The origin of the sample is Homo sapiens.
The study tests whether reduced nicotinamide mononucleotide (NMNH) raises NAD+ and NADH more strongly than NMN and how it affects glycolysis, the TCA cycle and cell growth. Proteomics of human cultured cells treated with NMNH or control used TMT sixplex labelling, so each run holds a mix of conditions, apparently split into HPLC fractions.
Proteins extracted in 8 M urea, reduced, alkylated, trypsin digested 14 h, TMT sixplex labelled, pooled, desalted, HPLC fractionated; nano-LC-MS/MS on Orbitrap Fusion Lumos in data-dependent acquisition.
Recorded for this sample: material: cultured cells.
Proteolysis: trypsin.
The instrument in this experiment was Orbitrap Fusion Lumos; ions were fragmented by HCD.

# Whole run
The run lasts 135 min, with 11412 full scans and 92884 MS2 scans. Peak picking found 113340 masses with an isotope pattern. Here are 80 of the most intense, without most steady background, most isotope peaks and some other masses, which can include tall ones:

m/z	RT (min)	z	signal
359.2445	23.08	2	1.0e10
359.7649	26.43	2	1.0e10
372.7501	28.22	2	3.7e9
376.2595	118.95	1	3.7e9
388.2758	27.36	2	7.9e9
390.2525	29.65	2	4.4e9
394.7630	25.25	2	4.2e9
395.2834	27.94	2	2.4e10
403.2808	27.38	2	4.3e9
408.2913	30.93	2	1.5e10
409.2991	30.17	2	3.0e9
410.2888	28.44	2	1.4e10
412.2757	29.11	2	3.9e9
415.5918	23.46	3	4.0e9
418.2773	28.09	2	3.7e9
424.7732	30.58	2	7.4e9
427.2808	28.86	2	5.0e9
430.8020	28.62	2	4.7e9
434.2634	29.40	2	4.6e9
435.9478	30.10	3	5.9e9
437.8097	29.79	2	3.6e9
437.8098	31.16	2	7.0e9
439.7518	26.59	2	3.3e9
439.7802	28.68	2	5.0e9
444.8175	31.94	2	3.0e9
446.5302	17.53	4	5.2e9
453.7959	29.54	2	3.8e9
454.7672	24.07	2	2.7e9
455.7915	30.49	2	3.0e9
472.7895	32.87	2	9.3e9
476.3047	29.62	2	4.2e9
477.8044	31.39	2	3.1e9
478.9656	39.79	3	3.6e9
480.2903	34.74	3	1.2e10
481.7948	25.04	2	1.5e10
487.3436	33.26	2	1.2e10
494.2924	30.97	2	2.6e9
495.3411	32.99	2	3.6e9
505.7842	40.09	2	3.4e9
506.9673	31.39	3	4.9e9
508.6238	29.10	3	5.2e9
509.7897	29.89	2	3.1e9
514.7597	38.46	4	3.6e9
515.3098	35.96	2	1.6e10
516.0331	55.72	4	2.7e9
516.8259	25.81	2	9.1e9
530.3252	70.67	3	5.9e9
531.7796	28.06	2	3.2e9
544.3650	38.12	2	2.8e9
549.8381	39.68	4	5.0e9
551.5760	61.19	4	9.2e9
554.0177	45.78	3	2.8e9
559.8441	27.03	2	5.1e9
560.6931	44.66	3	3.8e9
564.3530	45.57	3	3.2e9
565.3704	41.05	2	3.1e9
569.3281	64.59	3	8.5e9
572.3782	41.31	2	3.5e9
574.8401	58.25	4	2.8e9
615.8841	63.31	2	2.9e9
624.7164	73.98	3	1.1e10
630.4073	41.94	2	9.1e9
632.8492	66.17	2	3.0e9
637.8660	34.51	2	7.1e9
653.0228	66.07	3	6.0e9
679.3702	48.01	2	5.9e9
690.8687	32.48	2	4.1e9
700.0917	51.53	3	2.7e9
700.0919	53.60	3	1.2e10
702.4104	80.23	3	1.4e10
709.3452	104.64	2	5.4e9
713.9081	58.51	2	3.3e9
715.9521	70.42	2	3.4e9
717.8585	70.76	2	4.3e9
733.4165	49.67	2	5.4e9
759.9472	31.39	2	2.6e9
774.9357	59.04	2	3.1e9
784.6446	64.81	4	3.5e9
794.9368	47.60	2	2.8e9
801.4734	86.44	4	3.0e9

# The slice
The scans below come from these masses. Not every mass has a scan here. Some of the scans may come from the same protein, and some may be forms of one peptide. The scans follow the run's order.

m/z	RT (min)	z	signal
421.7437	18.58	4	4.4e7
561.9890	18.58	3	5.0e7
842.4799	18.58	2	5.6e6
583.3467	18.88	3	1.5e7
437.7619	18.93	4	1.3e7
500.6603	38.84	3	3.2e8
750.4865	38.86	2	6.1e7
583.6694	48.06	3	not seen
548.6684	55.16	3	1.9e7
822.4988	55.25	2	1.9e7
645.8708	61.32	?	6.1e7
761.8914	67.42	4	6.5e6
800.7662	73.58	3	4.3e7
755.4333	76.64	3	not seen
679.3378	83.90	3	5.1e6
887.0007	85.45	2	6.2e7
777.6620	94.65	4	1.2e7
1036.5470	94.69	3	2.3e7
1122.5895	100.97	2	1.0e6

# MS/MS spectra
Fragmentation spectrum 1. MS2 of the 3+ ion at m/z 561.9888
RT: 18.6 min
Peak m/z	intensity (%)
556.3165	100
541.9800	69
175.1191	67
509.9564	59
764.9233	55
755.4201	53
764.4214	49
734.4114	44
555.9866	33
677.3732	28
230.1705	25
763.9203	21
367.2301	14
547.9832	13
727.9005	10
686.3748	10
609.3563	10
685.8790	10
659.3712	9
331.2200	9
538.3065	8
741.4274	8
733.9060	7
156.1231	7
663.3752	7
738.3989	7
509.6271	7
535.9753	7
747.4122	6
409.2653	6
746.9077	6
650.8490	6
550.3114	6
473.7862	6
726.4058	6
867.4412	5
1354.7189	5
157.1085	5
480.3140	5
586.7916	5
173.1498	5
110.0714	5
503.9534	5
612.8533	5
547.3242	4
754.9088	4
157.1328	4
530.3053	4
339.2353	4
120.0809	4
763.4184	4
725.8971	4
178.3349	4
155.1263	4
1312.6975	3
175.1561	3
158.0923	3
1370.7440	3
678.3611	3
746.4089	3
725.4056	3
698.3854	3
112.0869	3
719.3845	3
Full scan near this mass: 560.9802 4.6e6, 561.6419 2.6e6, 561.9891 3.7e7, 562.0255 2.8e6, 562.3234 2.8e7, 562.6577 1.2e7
Hits:
1. (+229.16)-HLEEEK(+229.16)ERR 0.99
Source protein: Coiled-coil domain-containing protein 86 (CCDC86, Q9H6F5)
Identified fragments: H immonium at 110.0714 | R-NH3 immonium at 112.0869 | y1-H2O at 157.1085 | y1-NH3 at 158.0923 | y1 at 175.1191 | cleaved tag at 230.1705 | y2 at 331.2200 | a1 at 339.2353 | b1 at 367.2301 | y4++ at 409.2653 | y5++ at 473.7862 | b2 at 480.3140 | y6++ at 538.3065 | parent-H2O+++ at 555.9866 | parent-NH3+++ at 556.3165 | b3 at 609.3563 | b6++ at 612.8533 | y8++ at 659.3712 | b7++ at 677.3732 | b4 at 738.3989 | b8-NH3++ at 746.9077 | b8-NH3++ M+1 at 747.4122 | b8++ at 755.4201 | b5 at 867.4412

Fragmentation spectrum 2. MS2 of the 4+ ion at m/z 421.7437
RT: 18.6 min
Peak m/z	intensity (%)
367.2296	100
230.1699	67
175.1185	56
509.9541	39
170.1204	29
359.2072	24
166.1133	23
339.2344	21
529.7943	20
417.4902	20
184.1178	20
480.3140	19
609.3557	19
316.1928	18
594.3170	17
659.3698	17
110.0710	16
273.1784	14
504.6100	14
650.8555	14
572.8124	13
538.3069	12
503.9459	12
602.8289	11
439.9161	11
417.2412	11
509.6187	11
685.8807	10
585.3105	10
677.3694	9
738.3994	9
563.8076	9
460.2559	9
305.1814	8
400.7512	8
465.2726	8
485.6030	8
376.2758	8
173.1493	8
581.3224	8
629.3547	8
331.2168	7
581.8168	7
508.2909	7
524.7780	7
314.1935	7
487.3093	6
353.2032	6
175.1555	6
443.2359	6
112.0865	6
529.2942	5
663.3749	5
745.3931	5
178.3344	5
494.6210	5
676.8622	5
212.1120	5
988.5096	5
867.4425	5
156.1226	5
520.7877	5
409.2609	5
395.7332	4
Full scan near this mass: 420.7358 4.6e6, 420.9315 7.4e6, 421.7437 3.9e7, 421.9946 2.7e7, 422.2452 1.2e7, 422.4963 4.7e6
The same neutral mass as scan 1, at another charge and at about the same time. Shared peaks include scan 1's b4, b5, b7++, y1, y2, y4++, y6++ and y8++.
Hits:
1. (+229.16)-HLEEEK(+229.16)ERR 0.99
Source protein: Coiled-coil domain-containing protein 86 (CCDC86, Q9H6F5)
Identified fragments: H immonium at 110.0710 | R-NH3 immonium at 112.0865 | y2++ at 166.1133 | y1 at 175.1185 | b1++ at 184.1178 | cleaved tag at 230.1699 | y4+++ at 273.1784 | b3++ at 305.1814 | y2-NH3 at 314.1935 | y5+++ at 316.1928 | y2 at 331.2168 | a1 at 339.2344 | y6+++ at 359.2072 | b1 at 367.2296 | y4-NH3++ at 400.7512 | y4++ at 409.2609 | parent-H2O++++ at 417.2412 | parent-NH3++++ at 417.4902 | y8+++ at 439.9161 | y3-NH3 at 443.2359 | y5-NH3++ at 465.2726 | b2 at 480.3140 | internal-EK(+229.16) at 487.3093 | b8+++ at 503.9459 | y6-NH3++ at 529.7943 | y6++ at 538.3069 | y7-NH3++ at 594.3170 | y7++ at 602.8289 | b3 at 609.3557 | y8-NH3++ at 650.8555 | y8++ at 659.3698 | b7++ at 677.3694 | b4 at 738.3994 | internal-EEEK(+229.16) at 745.3931 | b5 at 867.4425

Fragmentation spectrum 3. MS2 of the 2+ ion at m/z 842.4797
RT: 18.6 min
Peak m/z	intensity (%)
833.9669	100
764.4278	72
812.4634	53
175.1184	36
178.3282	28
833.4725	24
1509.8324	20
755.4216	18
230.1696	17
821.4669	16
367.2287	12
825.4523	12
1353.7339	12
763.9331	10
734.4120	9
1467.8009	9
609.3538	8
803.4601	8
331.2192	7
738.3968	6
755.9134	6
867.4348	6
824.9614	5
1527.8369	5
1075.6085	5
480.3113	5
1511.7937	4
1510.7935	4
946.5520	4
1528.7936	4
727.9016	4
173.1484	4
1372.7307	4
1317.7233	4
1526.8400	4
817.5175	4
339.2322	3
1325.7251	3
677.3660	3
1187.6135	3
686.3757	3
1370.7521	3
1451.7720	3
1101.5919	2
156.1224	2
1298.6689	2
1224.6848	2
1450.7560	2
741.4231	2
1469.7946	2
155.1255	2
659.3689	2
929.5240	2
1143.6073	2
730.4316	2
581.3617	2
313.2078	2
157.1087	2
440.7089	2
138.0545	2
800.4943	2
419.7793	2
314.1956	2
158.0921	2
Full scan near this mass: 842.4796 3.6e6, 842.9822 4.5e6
The same neutral mass as scan 1, in a different charge state and at about the same time. The peaks in common include that scan's b3, b4, b5, b7++, b8++, y1, y2 and y8++.
Hits:
1. (+229.16)-HLEEEK(+229.16)ERR 0.99
Source protein: Coiled-coil domain-containing protein 86 (CCDC86, Q9H6F5)
Identified fragments: y1-H2O at 157.1087 | y1-NH3 at 158.0921 | y1 at 175.1184 | cleaved tag at 230.1696 | y2-H2O at 313.2078 | y2-NH3 at 314.1956 | y2 at 331.2192 | a1 at 339.2322 | b1 at 367.2287 | b2 at 480.3113 | a3 at 581.3617 | b3 at 609.3538 | y8++ at 659.3689 | b7++ at 677.3660 | b4 at 738.3968 | b8++ at 755.4216 | y4-NH3 at 800.4943 | y4 at 817.5175 | parent-H2O++ at 833.4725 | parent-NH3++ at 833.9669 | b5 at 867.4348 | y5-NH3 at 929.5240 | y5 at 946.5520 | y6 at 1075.6085 | y7-NH3 at 1187.6135 | b6 at 1224.6848 | y8 at 1317.7233 | b7 at 1353.7339 | b8 at 1509.8324

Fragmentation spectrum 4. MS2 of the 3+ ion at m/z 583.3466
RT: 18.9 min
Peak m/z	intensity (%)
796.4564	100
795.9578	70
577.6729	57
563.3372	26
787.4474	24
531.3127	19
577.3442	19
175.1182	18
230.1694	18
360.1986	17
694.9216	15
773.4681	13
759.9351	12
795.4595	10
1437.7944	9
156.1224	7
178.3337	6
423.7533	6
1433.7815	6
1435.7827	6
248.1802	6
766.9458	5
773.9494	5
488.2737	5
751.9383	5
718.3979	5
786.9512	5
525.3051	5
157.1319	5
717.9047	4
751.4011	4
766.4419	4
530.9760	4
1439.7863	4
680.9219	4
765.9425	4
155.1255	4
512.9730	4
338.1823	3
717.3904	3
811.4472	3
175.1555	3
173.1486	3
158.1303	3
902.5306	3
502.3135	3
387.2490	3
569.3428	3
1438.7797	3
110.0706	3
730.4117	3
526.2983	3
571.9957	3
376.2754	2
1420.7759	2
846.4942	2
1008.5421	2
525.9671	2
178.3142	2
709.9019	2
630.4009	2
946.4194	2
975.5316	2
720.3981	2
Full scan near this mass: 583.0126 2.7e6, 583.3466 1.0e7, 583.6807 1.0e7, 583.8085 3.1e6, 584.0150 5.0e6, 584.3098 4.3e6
Hits:
1. (+229.16)-GK(+229.16)EEK(+229.16)EGGAR 0.99
Source protein: E3 ubiquitin-protein ligase CHIP (STUB1, Q9UNE7)
Identified fragments: y1 at 175.1182 | cleaved tag at 230.1694 | y4 at 360.1986 | b3++ at 387.2490 | y6++ at 423.7533 | y7++ at 488.2737 | parent-H2O+++ at 577.3442 | parent-NH3+++ at 577.6729 | b5++ at 630.4009 | b6++ at 694.9216 | b8++ at 751.9383 | b9++ at 787.4474 | y6 at 846.4942 | b4 at 902.5306 | y7 at 975.5316

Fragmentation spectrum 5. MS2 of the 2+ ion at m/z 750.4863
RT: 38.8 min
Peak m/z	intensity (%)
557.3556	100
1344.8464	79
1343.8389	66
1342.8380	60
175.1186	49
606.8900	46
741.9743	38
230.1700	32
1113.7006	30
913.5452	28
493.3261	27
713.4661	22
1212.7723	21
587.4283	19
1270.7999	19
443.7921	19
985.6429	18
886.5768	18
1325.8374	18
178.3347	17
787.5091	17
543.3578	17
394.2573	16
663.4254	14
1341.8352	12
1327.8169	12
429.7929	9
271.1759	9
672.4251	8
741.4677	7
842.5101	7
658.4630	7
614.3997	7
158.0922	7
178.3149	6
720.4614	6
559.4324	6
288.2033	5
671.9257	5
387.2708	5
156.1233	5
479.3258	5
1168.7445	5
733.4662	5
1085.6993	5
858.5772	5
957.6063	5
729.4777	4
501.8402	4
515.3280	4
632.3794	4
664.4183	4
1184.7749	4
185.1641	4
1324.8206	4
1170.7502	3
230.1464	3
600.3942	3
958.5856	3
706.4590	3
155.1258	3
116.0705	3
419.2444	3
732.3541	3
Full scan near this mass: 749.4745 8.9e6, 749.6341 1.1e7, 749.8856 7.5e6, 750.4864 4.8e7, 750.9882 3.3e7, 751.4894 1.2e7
Hits:
1. (+229.16)-K(+229.16)AEVVQVIR 0.99
Source protein: Coiled-coil domain-containing protein 86 (CCDC86, Q9H6F5)
Identified fragments: y1-NH3 at 158.0922 | y1 at 175.1186 | cleaved tag at 230.1700 | y2-NH3 at 271.1759 | y2 at 288.2033 | y3 at 387.2708 | b4++ at 443.7921 | b5++ at 493.3261 | y4 at 515.3280 | b6++ at 557.3556 | a1 at 559.4324 | b1 at 587.4283 | b7++ at 606.8900 | y5 at 614.3997 | b2 at 658.4630 | b8++ at 663.4254 | y6 at 713.4661 | parent-NH3++ at 741.9743 | b3 at 787.5091 | y7 at 842.5101 | a4 at 858.5772 | b4 at 886.5768 | y8 at 913.5452 | b5 at 985.6429 | b6 at 1113.7006 | a7 at 1184.7749 | b7 at 1212.7723

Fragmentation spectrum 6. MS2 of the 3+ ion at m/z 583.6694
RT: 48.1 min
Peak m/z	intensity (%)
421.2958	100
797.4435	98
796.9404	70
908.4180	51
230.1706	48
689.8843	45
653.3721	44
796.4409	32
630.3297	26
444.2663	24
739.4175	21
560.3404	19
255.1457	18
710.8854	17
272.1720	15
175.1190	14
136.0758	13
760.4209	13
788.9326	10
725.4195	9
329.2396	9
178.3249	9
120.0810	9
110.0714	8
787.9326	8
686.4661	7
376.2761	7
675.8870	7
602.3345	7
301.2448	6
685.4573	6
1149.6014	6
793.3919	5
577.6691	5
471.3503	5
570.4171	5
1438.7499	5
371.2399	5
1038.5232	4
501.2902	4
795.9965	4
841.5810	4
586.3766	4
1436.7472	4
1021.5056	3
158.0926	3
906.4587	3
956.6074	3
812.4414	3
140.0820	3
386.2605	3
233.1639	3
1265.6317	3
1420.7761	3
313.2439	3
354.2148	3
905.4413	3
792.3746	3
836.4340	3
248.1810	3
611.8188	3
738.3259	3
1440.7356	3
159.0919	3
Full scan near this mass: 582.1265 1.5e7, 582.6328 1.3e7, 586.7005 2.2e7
Hits:
1. (+229.16)-VDGEYDLK(+229.16)VPR 0.99
Source protein: Vacuolar protein sorting-associated protein 33B (VPS33B, Q9H267)
Identified fragments: Y immonium at 136.0758 | y1-NH3 at 158.0926 | y1 at 175.1190 | cleaved tag at 230.1706 | y2-NH3 at 255.1457 | y2 at 272.1720 | a1 at 301.2448 | b1 at 329.2396 | y3-NH3 at 354.2148 | y3 at 371.2399 | y5++ at 421.2958 | b2 at 444.2663 | internal-LK(+229.16) at 471.3503 | b3 at 501.2902 | y7++ at 560.3404 | internal-LK(+229.16)V at 570.4171 | parent-H2O+++ at 577.6691 | internal-DLK(+229.16) at 586.3766 | a4 at 602.3345 | b4 at 630.3297 | y9++ at 653.3721 | b8++ at 689.8843 | y10++ at 710.8854 | b9++ at 739.4175 | b5 at 793.3919 | y5 at 841.5810 | b6 at 908.4180 | y6 at 956.6074 | b7 at 1021.5056 | y10 at 1420.7761

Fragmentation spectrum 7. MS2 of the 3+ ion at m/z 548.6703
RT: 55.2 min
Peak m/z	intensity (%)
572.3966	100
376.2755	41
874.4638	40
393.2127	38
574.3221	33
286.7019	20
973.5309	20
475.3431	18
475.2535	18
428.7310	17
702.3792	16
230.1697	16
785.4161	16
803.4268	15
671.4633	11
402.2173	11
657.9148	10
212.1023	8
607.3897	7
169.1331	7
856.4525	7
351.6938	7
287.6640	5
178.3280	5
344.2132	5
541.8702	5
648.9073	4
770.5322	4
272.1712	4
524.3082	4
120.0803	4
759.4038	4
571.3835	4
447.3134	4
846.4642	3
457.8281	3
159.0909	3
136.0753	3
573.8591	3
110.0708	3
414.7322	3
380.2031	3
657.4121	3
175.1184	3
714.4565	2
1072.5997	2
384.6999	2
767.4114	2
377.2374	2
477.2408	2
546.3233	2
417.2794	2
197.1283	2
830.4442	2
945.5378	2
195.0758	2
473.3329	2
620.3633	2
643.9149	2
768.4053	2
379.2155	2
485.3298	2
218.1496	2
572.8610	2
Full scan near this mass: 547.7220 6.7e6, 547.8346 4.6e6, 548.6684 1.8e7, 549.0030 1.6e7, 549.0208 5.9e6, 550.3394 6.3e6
Hits:
1. (+229.16)-NMVQTAVVPVK(+229.16) 0.99
Source protein: Nuclear inhibitor of protein phosphatase 1 (PPP1R8, Q12972)
Identified fragments: internal-VP-CO at 169.1331 | internal-VP at 197.1283 | cleaved tag at 230.1697 | y3++ at 286.7019 | b1 at 344.2132 | y1 at 376.2755 | b2 at 475.2535 | y2 at 475.3431 | a3 at 546.3233 | y3 at 572.3966 | b3 at 574.3221 | y4 at 671.4633 | b4 at 702.3792 | y5 at 770.5322 | b5-H2O at 785.4161 | b5 at 803.4268 | a6 at 846.4642 | b6-H2O at 856.4525 | b6 at 874.4638 | a7 at 945.5378 | b7 at 973.5309 | b8 at 1072.5997

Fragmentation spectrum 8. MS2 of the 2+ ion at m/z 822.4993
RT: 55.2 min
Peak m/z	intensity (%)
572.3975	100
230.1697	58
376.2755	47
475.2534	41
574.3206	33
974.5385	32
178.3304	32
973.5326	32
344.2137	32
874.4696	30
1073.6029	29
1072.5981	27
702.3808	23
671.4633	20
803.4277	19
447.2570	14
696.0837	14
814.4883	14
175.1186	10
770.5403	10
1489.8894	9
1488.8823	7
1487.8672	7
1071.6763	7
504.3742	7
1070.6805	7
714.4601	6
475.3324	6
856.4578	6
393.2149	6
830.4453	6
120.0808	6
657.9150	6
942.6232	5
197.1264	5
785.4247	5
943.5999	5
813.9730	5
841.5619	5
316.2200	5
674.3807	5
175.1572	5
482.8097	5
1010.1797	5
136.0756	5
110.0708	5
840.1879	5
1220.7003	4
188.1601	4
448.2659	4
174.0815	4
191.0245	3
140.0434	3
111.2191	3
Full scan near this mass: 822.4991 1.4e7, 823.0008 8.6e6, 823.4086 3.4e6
The same neutral mass as scan 7, in a different charge state and at about the same time. Recurring here: that scan's b5, b6, b7, b8, y1, y3, y4 and y5.
Hits:
1. (+229.16)-NMVQTAVVPVK(+229.16) 0.99
Source protein: Nuclear inhibitor of protein phosphatase 1 (PPP1R8, Q12972)
Identified fragments: internal-VP at 197.1264 | cleaved tag at 230.1697 | a1 at 316.2200 | b1 at 344.2137 | y1 at 376.2755 | a2 at 447.2570 | b2 at 475.2534 | y3 at 572.3975 | b3 at 574.3206 | y4 at 671.4633 | a4 at 674.3807 | b4 at 702.3808 | y5 at 770.5403 | b5-H2O at 785.4247 | b5 at 803.4277 | y6 at 841.5619 | b6-H2O at 856.4578 | b6 at 874.4696 | y7 at 942.6232 | b7 at 973.5326 | b7 M+1 at 974.5385 | y8 at 1070.6805 | y8 M+1 at 1071.6763 | b8 at 1072.5981 | b8 M+1 at 1073.6029

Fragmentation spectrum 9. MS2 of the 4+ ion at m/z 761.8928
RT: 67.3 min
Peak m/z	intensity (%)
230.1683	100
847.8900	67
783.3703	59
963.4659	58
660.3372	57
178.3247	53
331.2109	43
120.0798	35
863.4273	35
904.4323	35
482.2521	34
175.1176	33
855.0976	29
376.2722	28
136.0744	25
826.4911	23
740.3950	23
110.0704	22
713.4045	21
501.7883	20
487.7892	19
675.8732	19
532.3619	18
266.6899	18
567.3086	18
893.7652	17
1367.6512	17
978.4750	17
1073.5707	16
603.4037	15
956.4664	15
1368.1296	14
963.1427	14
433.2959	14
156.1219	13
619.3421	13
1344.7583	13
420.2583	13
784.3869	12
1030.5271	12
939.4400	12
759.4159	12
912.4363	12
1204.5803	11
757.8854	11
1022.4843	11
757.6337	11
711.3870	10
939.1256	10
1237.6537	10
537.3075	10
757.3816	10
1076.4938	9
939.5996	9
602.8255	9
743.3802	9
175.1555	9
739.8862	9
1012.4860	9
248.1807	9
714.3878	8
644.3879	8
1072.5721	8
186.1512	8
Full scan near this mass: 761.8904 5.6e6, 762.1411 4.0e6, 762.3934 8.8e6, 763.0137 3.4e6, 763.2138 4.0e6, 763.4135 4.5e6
Hits:
1. (+229.16)-HDK(+229.16)YMADMDELFSQVDEK(+229.16)R 0.99
Source protein: E3 ubiquitin-protein ligase CHIP (STUB1, Q9UNE7)
Identified fragments: H immonium at 110.0704 | F immonium at 120.0798 | Y immonium at 136.0744 | y1 at 175.1176 | cleaved tag at 230.1683 | y2++ at 266.6899 | y3++ at 331.2109 | b3++ at 420.2583 | b2 at 482.2521 | b4++ at 501.7883 | b5++ at 567.3086 | b6++ at 602.8255 | y8++ at 619.3421 | y3-NH3 at 644.3879 | b7++ at 660.3372 | y9++ at 675.8732 | y10++ at 740.3950 | parent-H2O++++ at 757.3816 | parent-NH3++++ at 757.6337 | parent-NH3++++ M+1 at 757.8854 | y4-NH3 at 759.4159 | b9++ at 783.3703 | b10++ at 847.8900 | y17+++ at 855.0976 | y12++ at 863.4273 | b11++ at 904.4323 | y13-NH3++ at 912.4363 | y14++ at 956.4664 | b13-H2O++ at 1012.4860 | y7-H2O at 1072.5721 | y7-NH3 at 1073.5707 | b14-H2O++ at 1076.4938 | y8 at 1237.6537

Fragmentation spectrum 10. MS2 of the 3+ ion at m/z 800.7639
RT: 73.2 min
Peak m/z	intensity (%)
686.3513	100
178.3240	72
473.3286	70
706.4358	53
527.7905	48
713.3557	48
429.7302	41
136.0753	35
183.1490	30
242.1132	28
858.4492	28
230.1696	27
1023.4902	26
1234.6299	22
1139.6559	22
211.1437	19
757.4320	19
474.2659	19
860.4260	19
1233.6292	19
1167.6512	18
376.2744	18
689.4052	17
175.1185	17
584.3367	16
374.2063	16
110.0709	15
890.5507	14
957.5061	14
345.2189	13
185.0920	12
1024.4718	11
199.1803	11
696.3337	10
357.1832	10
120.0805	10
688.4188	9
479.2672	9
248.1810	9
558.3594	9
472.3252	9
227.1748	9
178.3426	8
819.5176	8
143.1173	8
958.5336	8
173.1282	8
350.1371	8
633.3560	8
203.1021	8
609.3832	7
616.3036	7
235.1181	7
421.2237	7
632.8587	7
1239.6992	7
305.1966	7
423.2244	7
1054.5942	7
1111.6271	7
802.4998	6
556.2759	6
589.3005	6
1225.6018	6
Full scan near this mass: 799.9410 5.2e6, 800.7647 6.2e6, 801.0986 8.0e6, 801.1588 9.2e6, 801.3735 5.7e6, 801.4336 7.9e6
Hits:
1. (+229.16)-ERVEDVPIPIYFPPESQR 0.99
Source protein: Large ribosomal subunit protein bL28m (MRPL28, Q13084)
Identified fragments: F immonium at 120.0805 | Y immonium at 136.0753 | y1 at 175.1185 | cleaved tag at 230.1696 | y6++ at 357.1832 | internal-PIY at 374.2063 | b5-NH3++ at 421.2237 | b5++ at 429.7302 | b6++ at 479.2672 | b7++ at 527.7905 | b8++ at 584.3367 | y5 at 616.3036 | b9++ at 632.8587 | b9++ M+1 at 633.3560 | b10++ at 689.4052 | y6-NH3 at 696.3337 | y6 at 713.3557 | b5 at 858.4492 | y7 at 860.4260 | b6 at 957.5061 | y8 at 1023.4902 | a8 at 1139.6559 | b8 at 1167.6512 | y10 at 1233.6292 | y10 M+1 at 1234.6299

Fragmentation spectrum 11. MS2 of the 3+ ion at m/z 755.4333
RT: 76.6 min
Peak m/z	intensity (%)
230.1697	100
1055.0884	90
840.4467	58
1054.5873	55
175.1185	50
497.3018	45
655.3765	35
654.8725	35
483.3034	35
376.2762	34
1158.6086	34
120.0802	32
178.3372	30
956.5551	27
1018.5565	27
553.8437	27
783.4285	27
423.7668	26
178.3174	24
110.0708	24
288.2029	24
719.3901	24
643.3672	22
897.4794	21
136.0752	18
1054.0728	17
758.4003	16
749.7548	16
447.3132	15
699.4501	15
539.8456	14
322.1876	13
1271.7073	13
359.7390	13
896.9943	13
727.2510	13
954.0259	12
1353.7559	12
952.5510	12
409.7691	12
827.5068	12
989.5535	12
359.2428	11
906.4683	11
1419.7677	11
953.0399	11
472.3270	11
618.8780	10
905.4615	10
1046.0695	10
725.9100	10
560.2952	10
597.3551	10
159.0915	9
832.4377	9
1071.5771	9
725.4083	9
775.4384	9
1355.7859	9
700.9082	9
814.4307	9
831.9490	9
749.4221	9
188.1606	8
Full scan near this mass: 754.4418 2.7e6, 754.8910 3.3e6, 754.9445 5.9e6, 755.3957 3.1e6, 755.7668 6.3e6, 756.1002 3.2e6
Hits:
1. (+229.16)-MK(+229.16)QFLSDEQNILALR 0.99
Source protein: Homeobox protein cut-like 1 (CUX1, P39880)
Identified fragments: F immonium at 120.0802 | y1 at 175.1185 | cleaved tag at 230.1697 | y2 at 288.2029 | y3 at 359.2428 | b2++ at 359.7390 | b3++ at 423.7668 | y4 at 472.3270 | b4++ at 497.3018 | b5++ at 553.8437 | b6++ at 597.3551 | b7++ at 654.8725 | b7++ M+1 at 655.3765 | y6 at 699.4501 | b8++ at 719.3901 | parent-H2O+++ at 749.4221 | parent-NH3+++ at 749.7548 | b9++ at 783.4285 | y7 at 827.5068 | b10++ at 840.4467 | b11++ at 896.9943 | y14++ at 952.5510 | y8 at 956.5551 | y9 at 1071.5771 | y10 at 1158.6086 | y11 at 1271.7073 | b8-H2O at 1419.7677

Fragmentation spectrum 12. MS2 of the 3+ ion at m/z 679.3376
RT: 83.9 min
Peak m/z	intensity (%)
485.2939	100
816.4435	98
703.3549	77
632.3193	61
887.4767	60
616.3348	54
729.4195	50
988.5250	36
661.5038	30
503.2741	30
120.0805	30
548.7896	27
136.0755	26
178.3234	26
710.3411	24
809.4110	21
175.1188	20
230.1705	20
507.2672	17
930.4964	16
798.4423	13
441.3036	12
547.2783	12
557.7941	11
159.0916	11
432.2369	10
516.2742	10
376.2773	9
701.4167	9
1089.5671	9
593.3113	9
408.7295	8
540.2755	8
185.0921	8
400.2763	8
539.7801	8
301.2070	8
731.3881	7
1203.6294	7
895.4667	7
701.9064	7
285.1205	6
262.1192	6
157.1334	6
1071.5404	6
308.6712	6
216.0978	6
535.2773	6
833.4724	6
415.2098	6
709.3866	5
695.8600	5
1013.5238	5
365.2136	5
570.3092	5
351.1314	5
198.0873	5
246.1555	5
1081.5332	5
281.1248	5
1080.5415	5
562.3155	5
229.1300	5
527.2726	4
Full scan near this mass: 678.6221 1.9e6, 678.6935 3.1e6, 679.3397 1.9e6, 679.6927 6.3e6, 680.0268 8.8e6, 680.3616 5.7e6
Hits:
1. (+229.16)-DMAYVFGGAYVPLSC(+57.02)R via the M+1 peak 0.80
Source protein: Vacuolar protein sorting-associated protein 33B (VPS33B, Q9H267), if the peptide is right
Identified fragments: F immonium at 120.0805 | Y immonium at 136.0755 | y1 at 175.1188 | cleaved tag at 230.1705 | y10++ at 540.2755 | b3 at 547.2783 | y5 at 632.3193 | b4 at 710.3411 | y6 at 731.3881 | b5 at 809.4110

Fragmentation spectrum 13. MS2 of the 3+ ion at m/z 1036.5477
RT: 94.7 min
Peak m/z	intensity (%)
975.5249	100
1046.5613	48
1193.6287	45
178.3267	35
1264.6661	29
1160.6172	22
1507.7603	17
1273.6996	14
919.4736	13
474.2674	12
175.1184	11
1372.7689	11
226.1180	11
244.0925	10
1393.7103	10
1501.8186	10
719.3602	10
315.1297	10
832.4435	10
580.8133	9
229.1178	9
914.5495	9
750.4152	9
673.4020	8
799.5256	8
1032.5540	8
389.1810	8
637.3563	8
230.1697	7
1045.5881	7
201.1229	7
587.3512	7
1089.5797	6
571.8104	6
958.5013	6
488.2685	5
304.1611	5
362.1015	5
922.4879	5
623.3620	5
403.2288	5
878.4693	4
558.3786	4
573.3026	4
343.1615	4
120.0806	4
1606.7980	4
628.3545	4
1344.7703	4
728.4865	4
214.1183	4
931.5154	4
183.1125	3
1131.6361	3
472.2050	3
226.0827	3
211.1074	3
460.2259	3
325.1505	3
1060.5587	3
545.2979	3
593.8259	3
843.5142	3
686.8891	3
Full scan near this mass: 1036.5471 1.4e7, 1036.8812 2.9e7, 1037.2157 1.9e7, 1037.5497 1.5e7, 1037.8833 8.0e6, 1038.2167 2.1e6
Hits:
1. AGLSLK(+229.16)DMDLVEVNEAFAPQYLAVER 0.99
Source protein: 3-ketoacyl-CoA thiolase, mitochondrial (ACAA2, P42765)
Identified fragments: F immonium at 120.0806 | y1 at 175.1184 | internal-LS-H2O at 183.1125 | internal-LS at 201.1229 | internal-VN at 214.1183 | internal-NE-H2O at 226.0827 | internal-PQ at 226.1180 | internal-DL at 229.1178 | cleaved tag at 230.1697 | internal-NE at 244.0925 | y2 at 304.1611 | internal-NEA at 315.1297 | internal-EVN-H2O at 325.1505 | internal-EVN at 343.1615 | internal-DMD at 362.1015 | internal-PQY at 389.1810 | y3 at 403.2288 | internal-EVNE at 472.2050 | y4 at 474.2674 | y8++ at 488.2685 | internal-SLK(+229.16) at 558.3786 | b9-H2O++ at 571.8104 | internal-PQYLA at 573.3026 | b9++ at 580.8133 | y5 at 587.3512 | b10-H2O++ at 628.3545 | b10++ at 637.3563 | b11++ at 686.8891 | internal-K(+229.16)DMD at 719.3602 | y6 at 750.4152 | b6 at 799.5256 | y7 at 878.4693 | b7 at 914.5495 | b15++ at 922.4879 | y8-NH3 at 958.5013 | y8 at 975.5249 | b8 at 1045.5881 | y9 at 1046.5613 | b9 at 1160.6172 | y10 at 1193.6287 | y11 at 1264.6661 | b10 at 1273.6996 | a11 at 1344.7703 | b11 at 1372.7689 | y12 at 1393.7103 | b12 at 1501.8186 | y13 at 1507.7603

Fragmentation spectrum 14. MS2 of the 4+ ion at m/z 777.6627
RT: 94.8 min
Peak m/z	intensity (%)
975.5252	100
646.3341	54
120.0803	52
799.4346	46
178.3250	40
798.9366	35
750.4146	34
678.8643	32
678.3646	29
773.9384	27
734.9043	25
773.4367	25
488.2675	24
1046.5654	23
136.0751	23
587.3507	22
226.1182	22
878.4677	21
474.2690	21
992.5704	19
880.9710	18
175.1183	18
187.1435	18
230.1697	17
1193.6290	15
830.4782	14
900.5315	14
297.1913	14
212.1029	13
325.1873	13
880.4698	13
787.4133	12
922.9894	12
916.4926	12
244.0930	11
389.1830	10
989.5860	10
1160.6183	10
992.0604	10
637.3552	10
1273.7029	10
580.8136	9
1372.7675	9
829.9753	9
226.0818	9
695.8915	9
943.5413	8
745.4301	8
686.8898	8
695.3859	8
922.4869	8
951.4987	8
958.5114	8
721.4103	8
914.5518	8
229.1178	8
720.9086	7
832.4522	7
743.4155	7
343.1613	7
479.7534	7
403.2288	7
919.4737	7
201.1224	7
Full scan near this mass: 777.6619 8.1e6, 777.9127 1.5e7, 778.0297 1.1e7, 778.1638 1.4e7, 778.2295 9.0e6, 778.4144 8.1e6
The same neutral mass as scan 13, at another charge and at about the same time. Shared peaks include scan 13's y4, y5, y6, y7, y8, y8++, y9 and y10.
Hits:
1. AGLSLK(+229.16)DMDLVEVNEAFAPQYLAVER 0.99
Source protein: 3-ketoacyl-CoA thiolase, mitochondrial (ACAA2, P42765)
Identified fragments: F immonium at 120.0803 | Y immonium at 136.0751 | y1 at 175.1183 | internal-LS at 201.1224 | internal-NE-H2O at 226.0818 | internal-PQ at 226.1182 | internal-DL at 229.1178 | cleaved tag at 230.1697 | internal-NE at 244.0930 | internal-EVN at 343.1613 | internal-PQY at 389.1830 | y3 at 403.2288 | y4 at 474.2690 | y8-NH3++ at 479.7534 | y8++ at 488.2675 | b9++ at 580.8136 | y5 at 587.3507 | b10++ at 637.3552 | b11++ at 686.8898 | y6 at 750.4146 | y7 at 878.4677 | b7 at 914.5518 | b15++ at 922.4869 | b15++ M+1 at 922.9894 | y8 at 975.5252 | y9 at 1046.5654 | b9 at 1160.6183 | y10 at 1193.6290 | b10 at 1273.7029 | b11 at 1372.7675

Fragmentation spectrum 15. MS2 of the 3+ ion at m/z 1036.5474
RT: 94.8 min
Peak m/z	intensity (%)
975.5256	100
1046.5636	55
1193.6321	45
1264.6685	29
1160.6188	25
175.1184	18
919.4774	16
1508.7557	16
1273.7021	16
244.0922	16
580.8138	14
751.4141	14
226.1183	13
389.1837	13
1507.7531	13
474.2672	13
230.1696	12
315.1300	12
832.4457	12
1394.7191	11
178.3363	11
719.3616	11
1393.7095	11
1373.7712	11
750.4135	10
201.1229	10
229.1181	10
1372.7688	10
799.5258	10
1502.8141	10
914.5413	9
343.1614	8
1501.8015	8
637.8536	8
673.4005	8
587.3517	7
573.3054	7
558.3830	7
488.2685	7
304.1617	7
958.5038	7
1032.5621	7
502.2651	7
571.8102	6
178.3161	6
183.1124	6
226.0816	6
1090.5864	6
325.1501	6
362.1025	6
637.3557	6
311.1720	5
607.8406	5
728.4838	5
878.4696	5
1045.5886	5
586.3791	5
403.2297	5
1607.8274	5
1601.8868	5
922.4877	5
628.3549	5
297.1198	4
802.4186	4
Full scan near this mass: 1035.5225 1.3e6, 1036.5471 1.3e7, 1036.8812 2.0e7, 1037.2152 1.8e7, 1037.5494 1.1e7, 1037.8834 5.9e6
The same precursor as scan 13 and at about the same time. Shared peaks include scan 13's y7, y8, y8++, y9, y10, y11, y12 and y13.
Hits:
1. AGLSLK(+229.16)DMDLVEVNEAFAPQYLAVER 0.99
Source protein: 3-ketoacyl-CoA thiolase, mitochondrial (ACAA2, P42765)
Identified fragments: y1 at 175.1184 | internal-LS-H2O at 183.1124 | internal-LS at 201.1229 | internal-NE-H2O at 226.0816 | internal-PQ at 226.1183 | internal-DL at 229.1181 | cleaved tag at 230.1696 | internal-NE at 244.0922 | internal-NEA-H2O at 297.1198 | y2 at 304.1617 | b4-H2O at 311.1720 | internal-NEA at 315.1300 | internal-EVN-H2O at 325.1501 | internal-EVN at 343.1614 | internal-DMD at 362.1025 | internal-PQY at 389.1837 | y3 at 403.2297 | y4 at 474.2672 | y8++ at 488.2685 | internal-PQYL at 502.2651 | internal-SLK(+229.16) at 558.3830 | b9-H2O++ at 571.8102 | internal-PQYLA at 573.3054 | b9++ at 580.8138 | internal-LK(+229.16)D at 586.3791 | y5 at 587.3517 | b10-H2O++ at 628.3549 | b10++ at 637.3557 | b10++ M+1 at 637.8536 | internal-K(+229.16)DMD at 719.3616 | y6 at 750.4135 | b12++ at 751.4141 | b6 at 799.5258 | y7 at 878.4696 | b15++ at 922.4877 | y8-NH3 at 958.5038 | y8 at 975.5256 | b8 at 1045.5886 | y9 at 1046.5636 | b9 at 1160.6188 | y10 at 1193.6321 | y11 at 1264.6685 | b10 at 1273.7021 | b11 at 1372.7688 | b11 M+1 at 1373.7712 | y12 at 1393.7095 | y12 M+1 at 1394.7191 | b12 at 1501.8015 | b12 M+1 at 1502.8141 | y13 at 1507.7531 | y13 M+1 at 1508.7557

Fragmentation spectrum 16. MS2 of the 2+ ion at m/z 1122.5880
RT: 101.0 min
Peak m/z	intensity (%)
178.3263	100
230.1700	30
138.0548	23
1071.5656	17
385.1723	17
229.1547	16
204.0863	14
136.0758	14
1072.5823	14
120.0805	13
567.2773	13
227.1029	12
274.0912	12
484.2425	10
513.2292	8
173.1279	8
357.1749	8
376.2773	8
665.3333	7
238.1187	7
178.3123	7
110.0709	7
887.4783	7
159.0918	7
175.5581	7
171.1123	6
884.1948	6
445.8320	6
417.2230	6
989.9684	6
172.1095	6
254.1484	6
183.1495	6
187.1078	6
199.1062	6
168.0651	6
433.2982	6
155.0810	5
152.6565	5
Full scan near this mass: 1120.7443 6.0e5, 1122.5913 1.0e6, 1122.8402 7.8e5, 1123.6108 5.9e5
Hits: no reliable match

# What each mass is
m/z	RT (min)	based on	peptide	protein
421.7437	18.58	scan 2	(+229.16)-HLEEEK(+229.16)ERR	CCDC86
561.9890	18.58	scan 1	(+229.16)-HLEEEK(+229.16)ERR	CCDC86
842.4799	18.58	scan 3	(+229.16)-HLEEEK(+229.16)ERR	CCDC86
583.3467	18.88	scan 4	(+229.16)-GK(+229.16)EEK(+229.16)EGGAR	STUB1
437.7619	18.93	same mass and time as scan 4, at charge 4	(+229.16)-GK(+229.16)EEK(+229.16)EGGAR	STUB1
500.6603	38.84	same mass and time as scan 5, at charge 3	(+229.16)-K(+229.16)AEVVQVIR	CCDC86
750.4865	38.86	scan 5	(+229.16)-K(+229.16)AEVVQVIR	CCDC86
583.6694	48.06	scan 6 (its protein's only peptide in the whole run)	(+229.16)-VDGEYDLK(+229.16)VPR	VPS33B (rests on one peptide)
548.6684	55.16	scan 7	(+229.16)-NMVQTAVVPVK(+229.16)	PPP1R8
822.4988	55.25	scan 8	(+229.16)-NMVQTAVVPVK(+229.16)	PPP1R8
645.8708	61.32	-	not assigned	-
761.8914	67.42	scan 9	(+229.16)-HDK(+229.16)YMADMDELFSQVDEK(+229.16)R	STUB1
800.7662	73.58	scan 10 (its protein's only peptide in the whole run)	(+229.16)-ERVEDVPIPIYFPPESQR	MRPL28 (rests on one peptide)
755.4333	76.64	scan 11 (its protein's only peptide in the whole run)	(+229.16)-MK(+229.16)QFLSDEQNILALR	CUX1 (rests on one peptide)
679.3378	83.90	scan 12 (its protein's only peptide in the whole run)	(+229.16)-DMAYVFGGAYVPLSC(+57.02)R via the M+1 peak (uncertain)	VPS33B, if the peptide is right (rests on one peptide)
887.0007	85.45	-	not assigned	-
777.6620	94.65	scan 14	AGLSLK(+229.16)DMDLVEVNEAFAPQYLAVER	ACAA2
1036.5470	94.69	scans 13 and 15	AGLSLK(+229.16)DMDLVEVNEAFAPQYLAVER	ACAA2
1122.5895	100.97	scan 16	not assigned	-

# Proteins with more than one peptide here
- Scans 1, 2, 3 and 5: 2 peptides of Coiled-coil domain-containing protein 86 (CCDC86, Q9H6F5). These scans cover residues 286-294 and 315-323 of its 360 residues.
- Scans 4 and 9: 2 peptides of E3 ubiquitin-protein ligase CHIP (STUB1, Q9UNE7). These scans cover residues 3-12 and 204-222 of its 303 residues.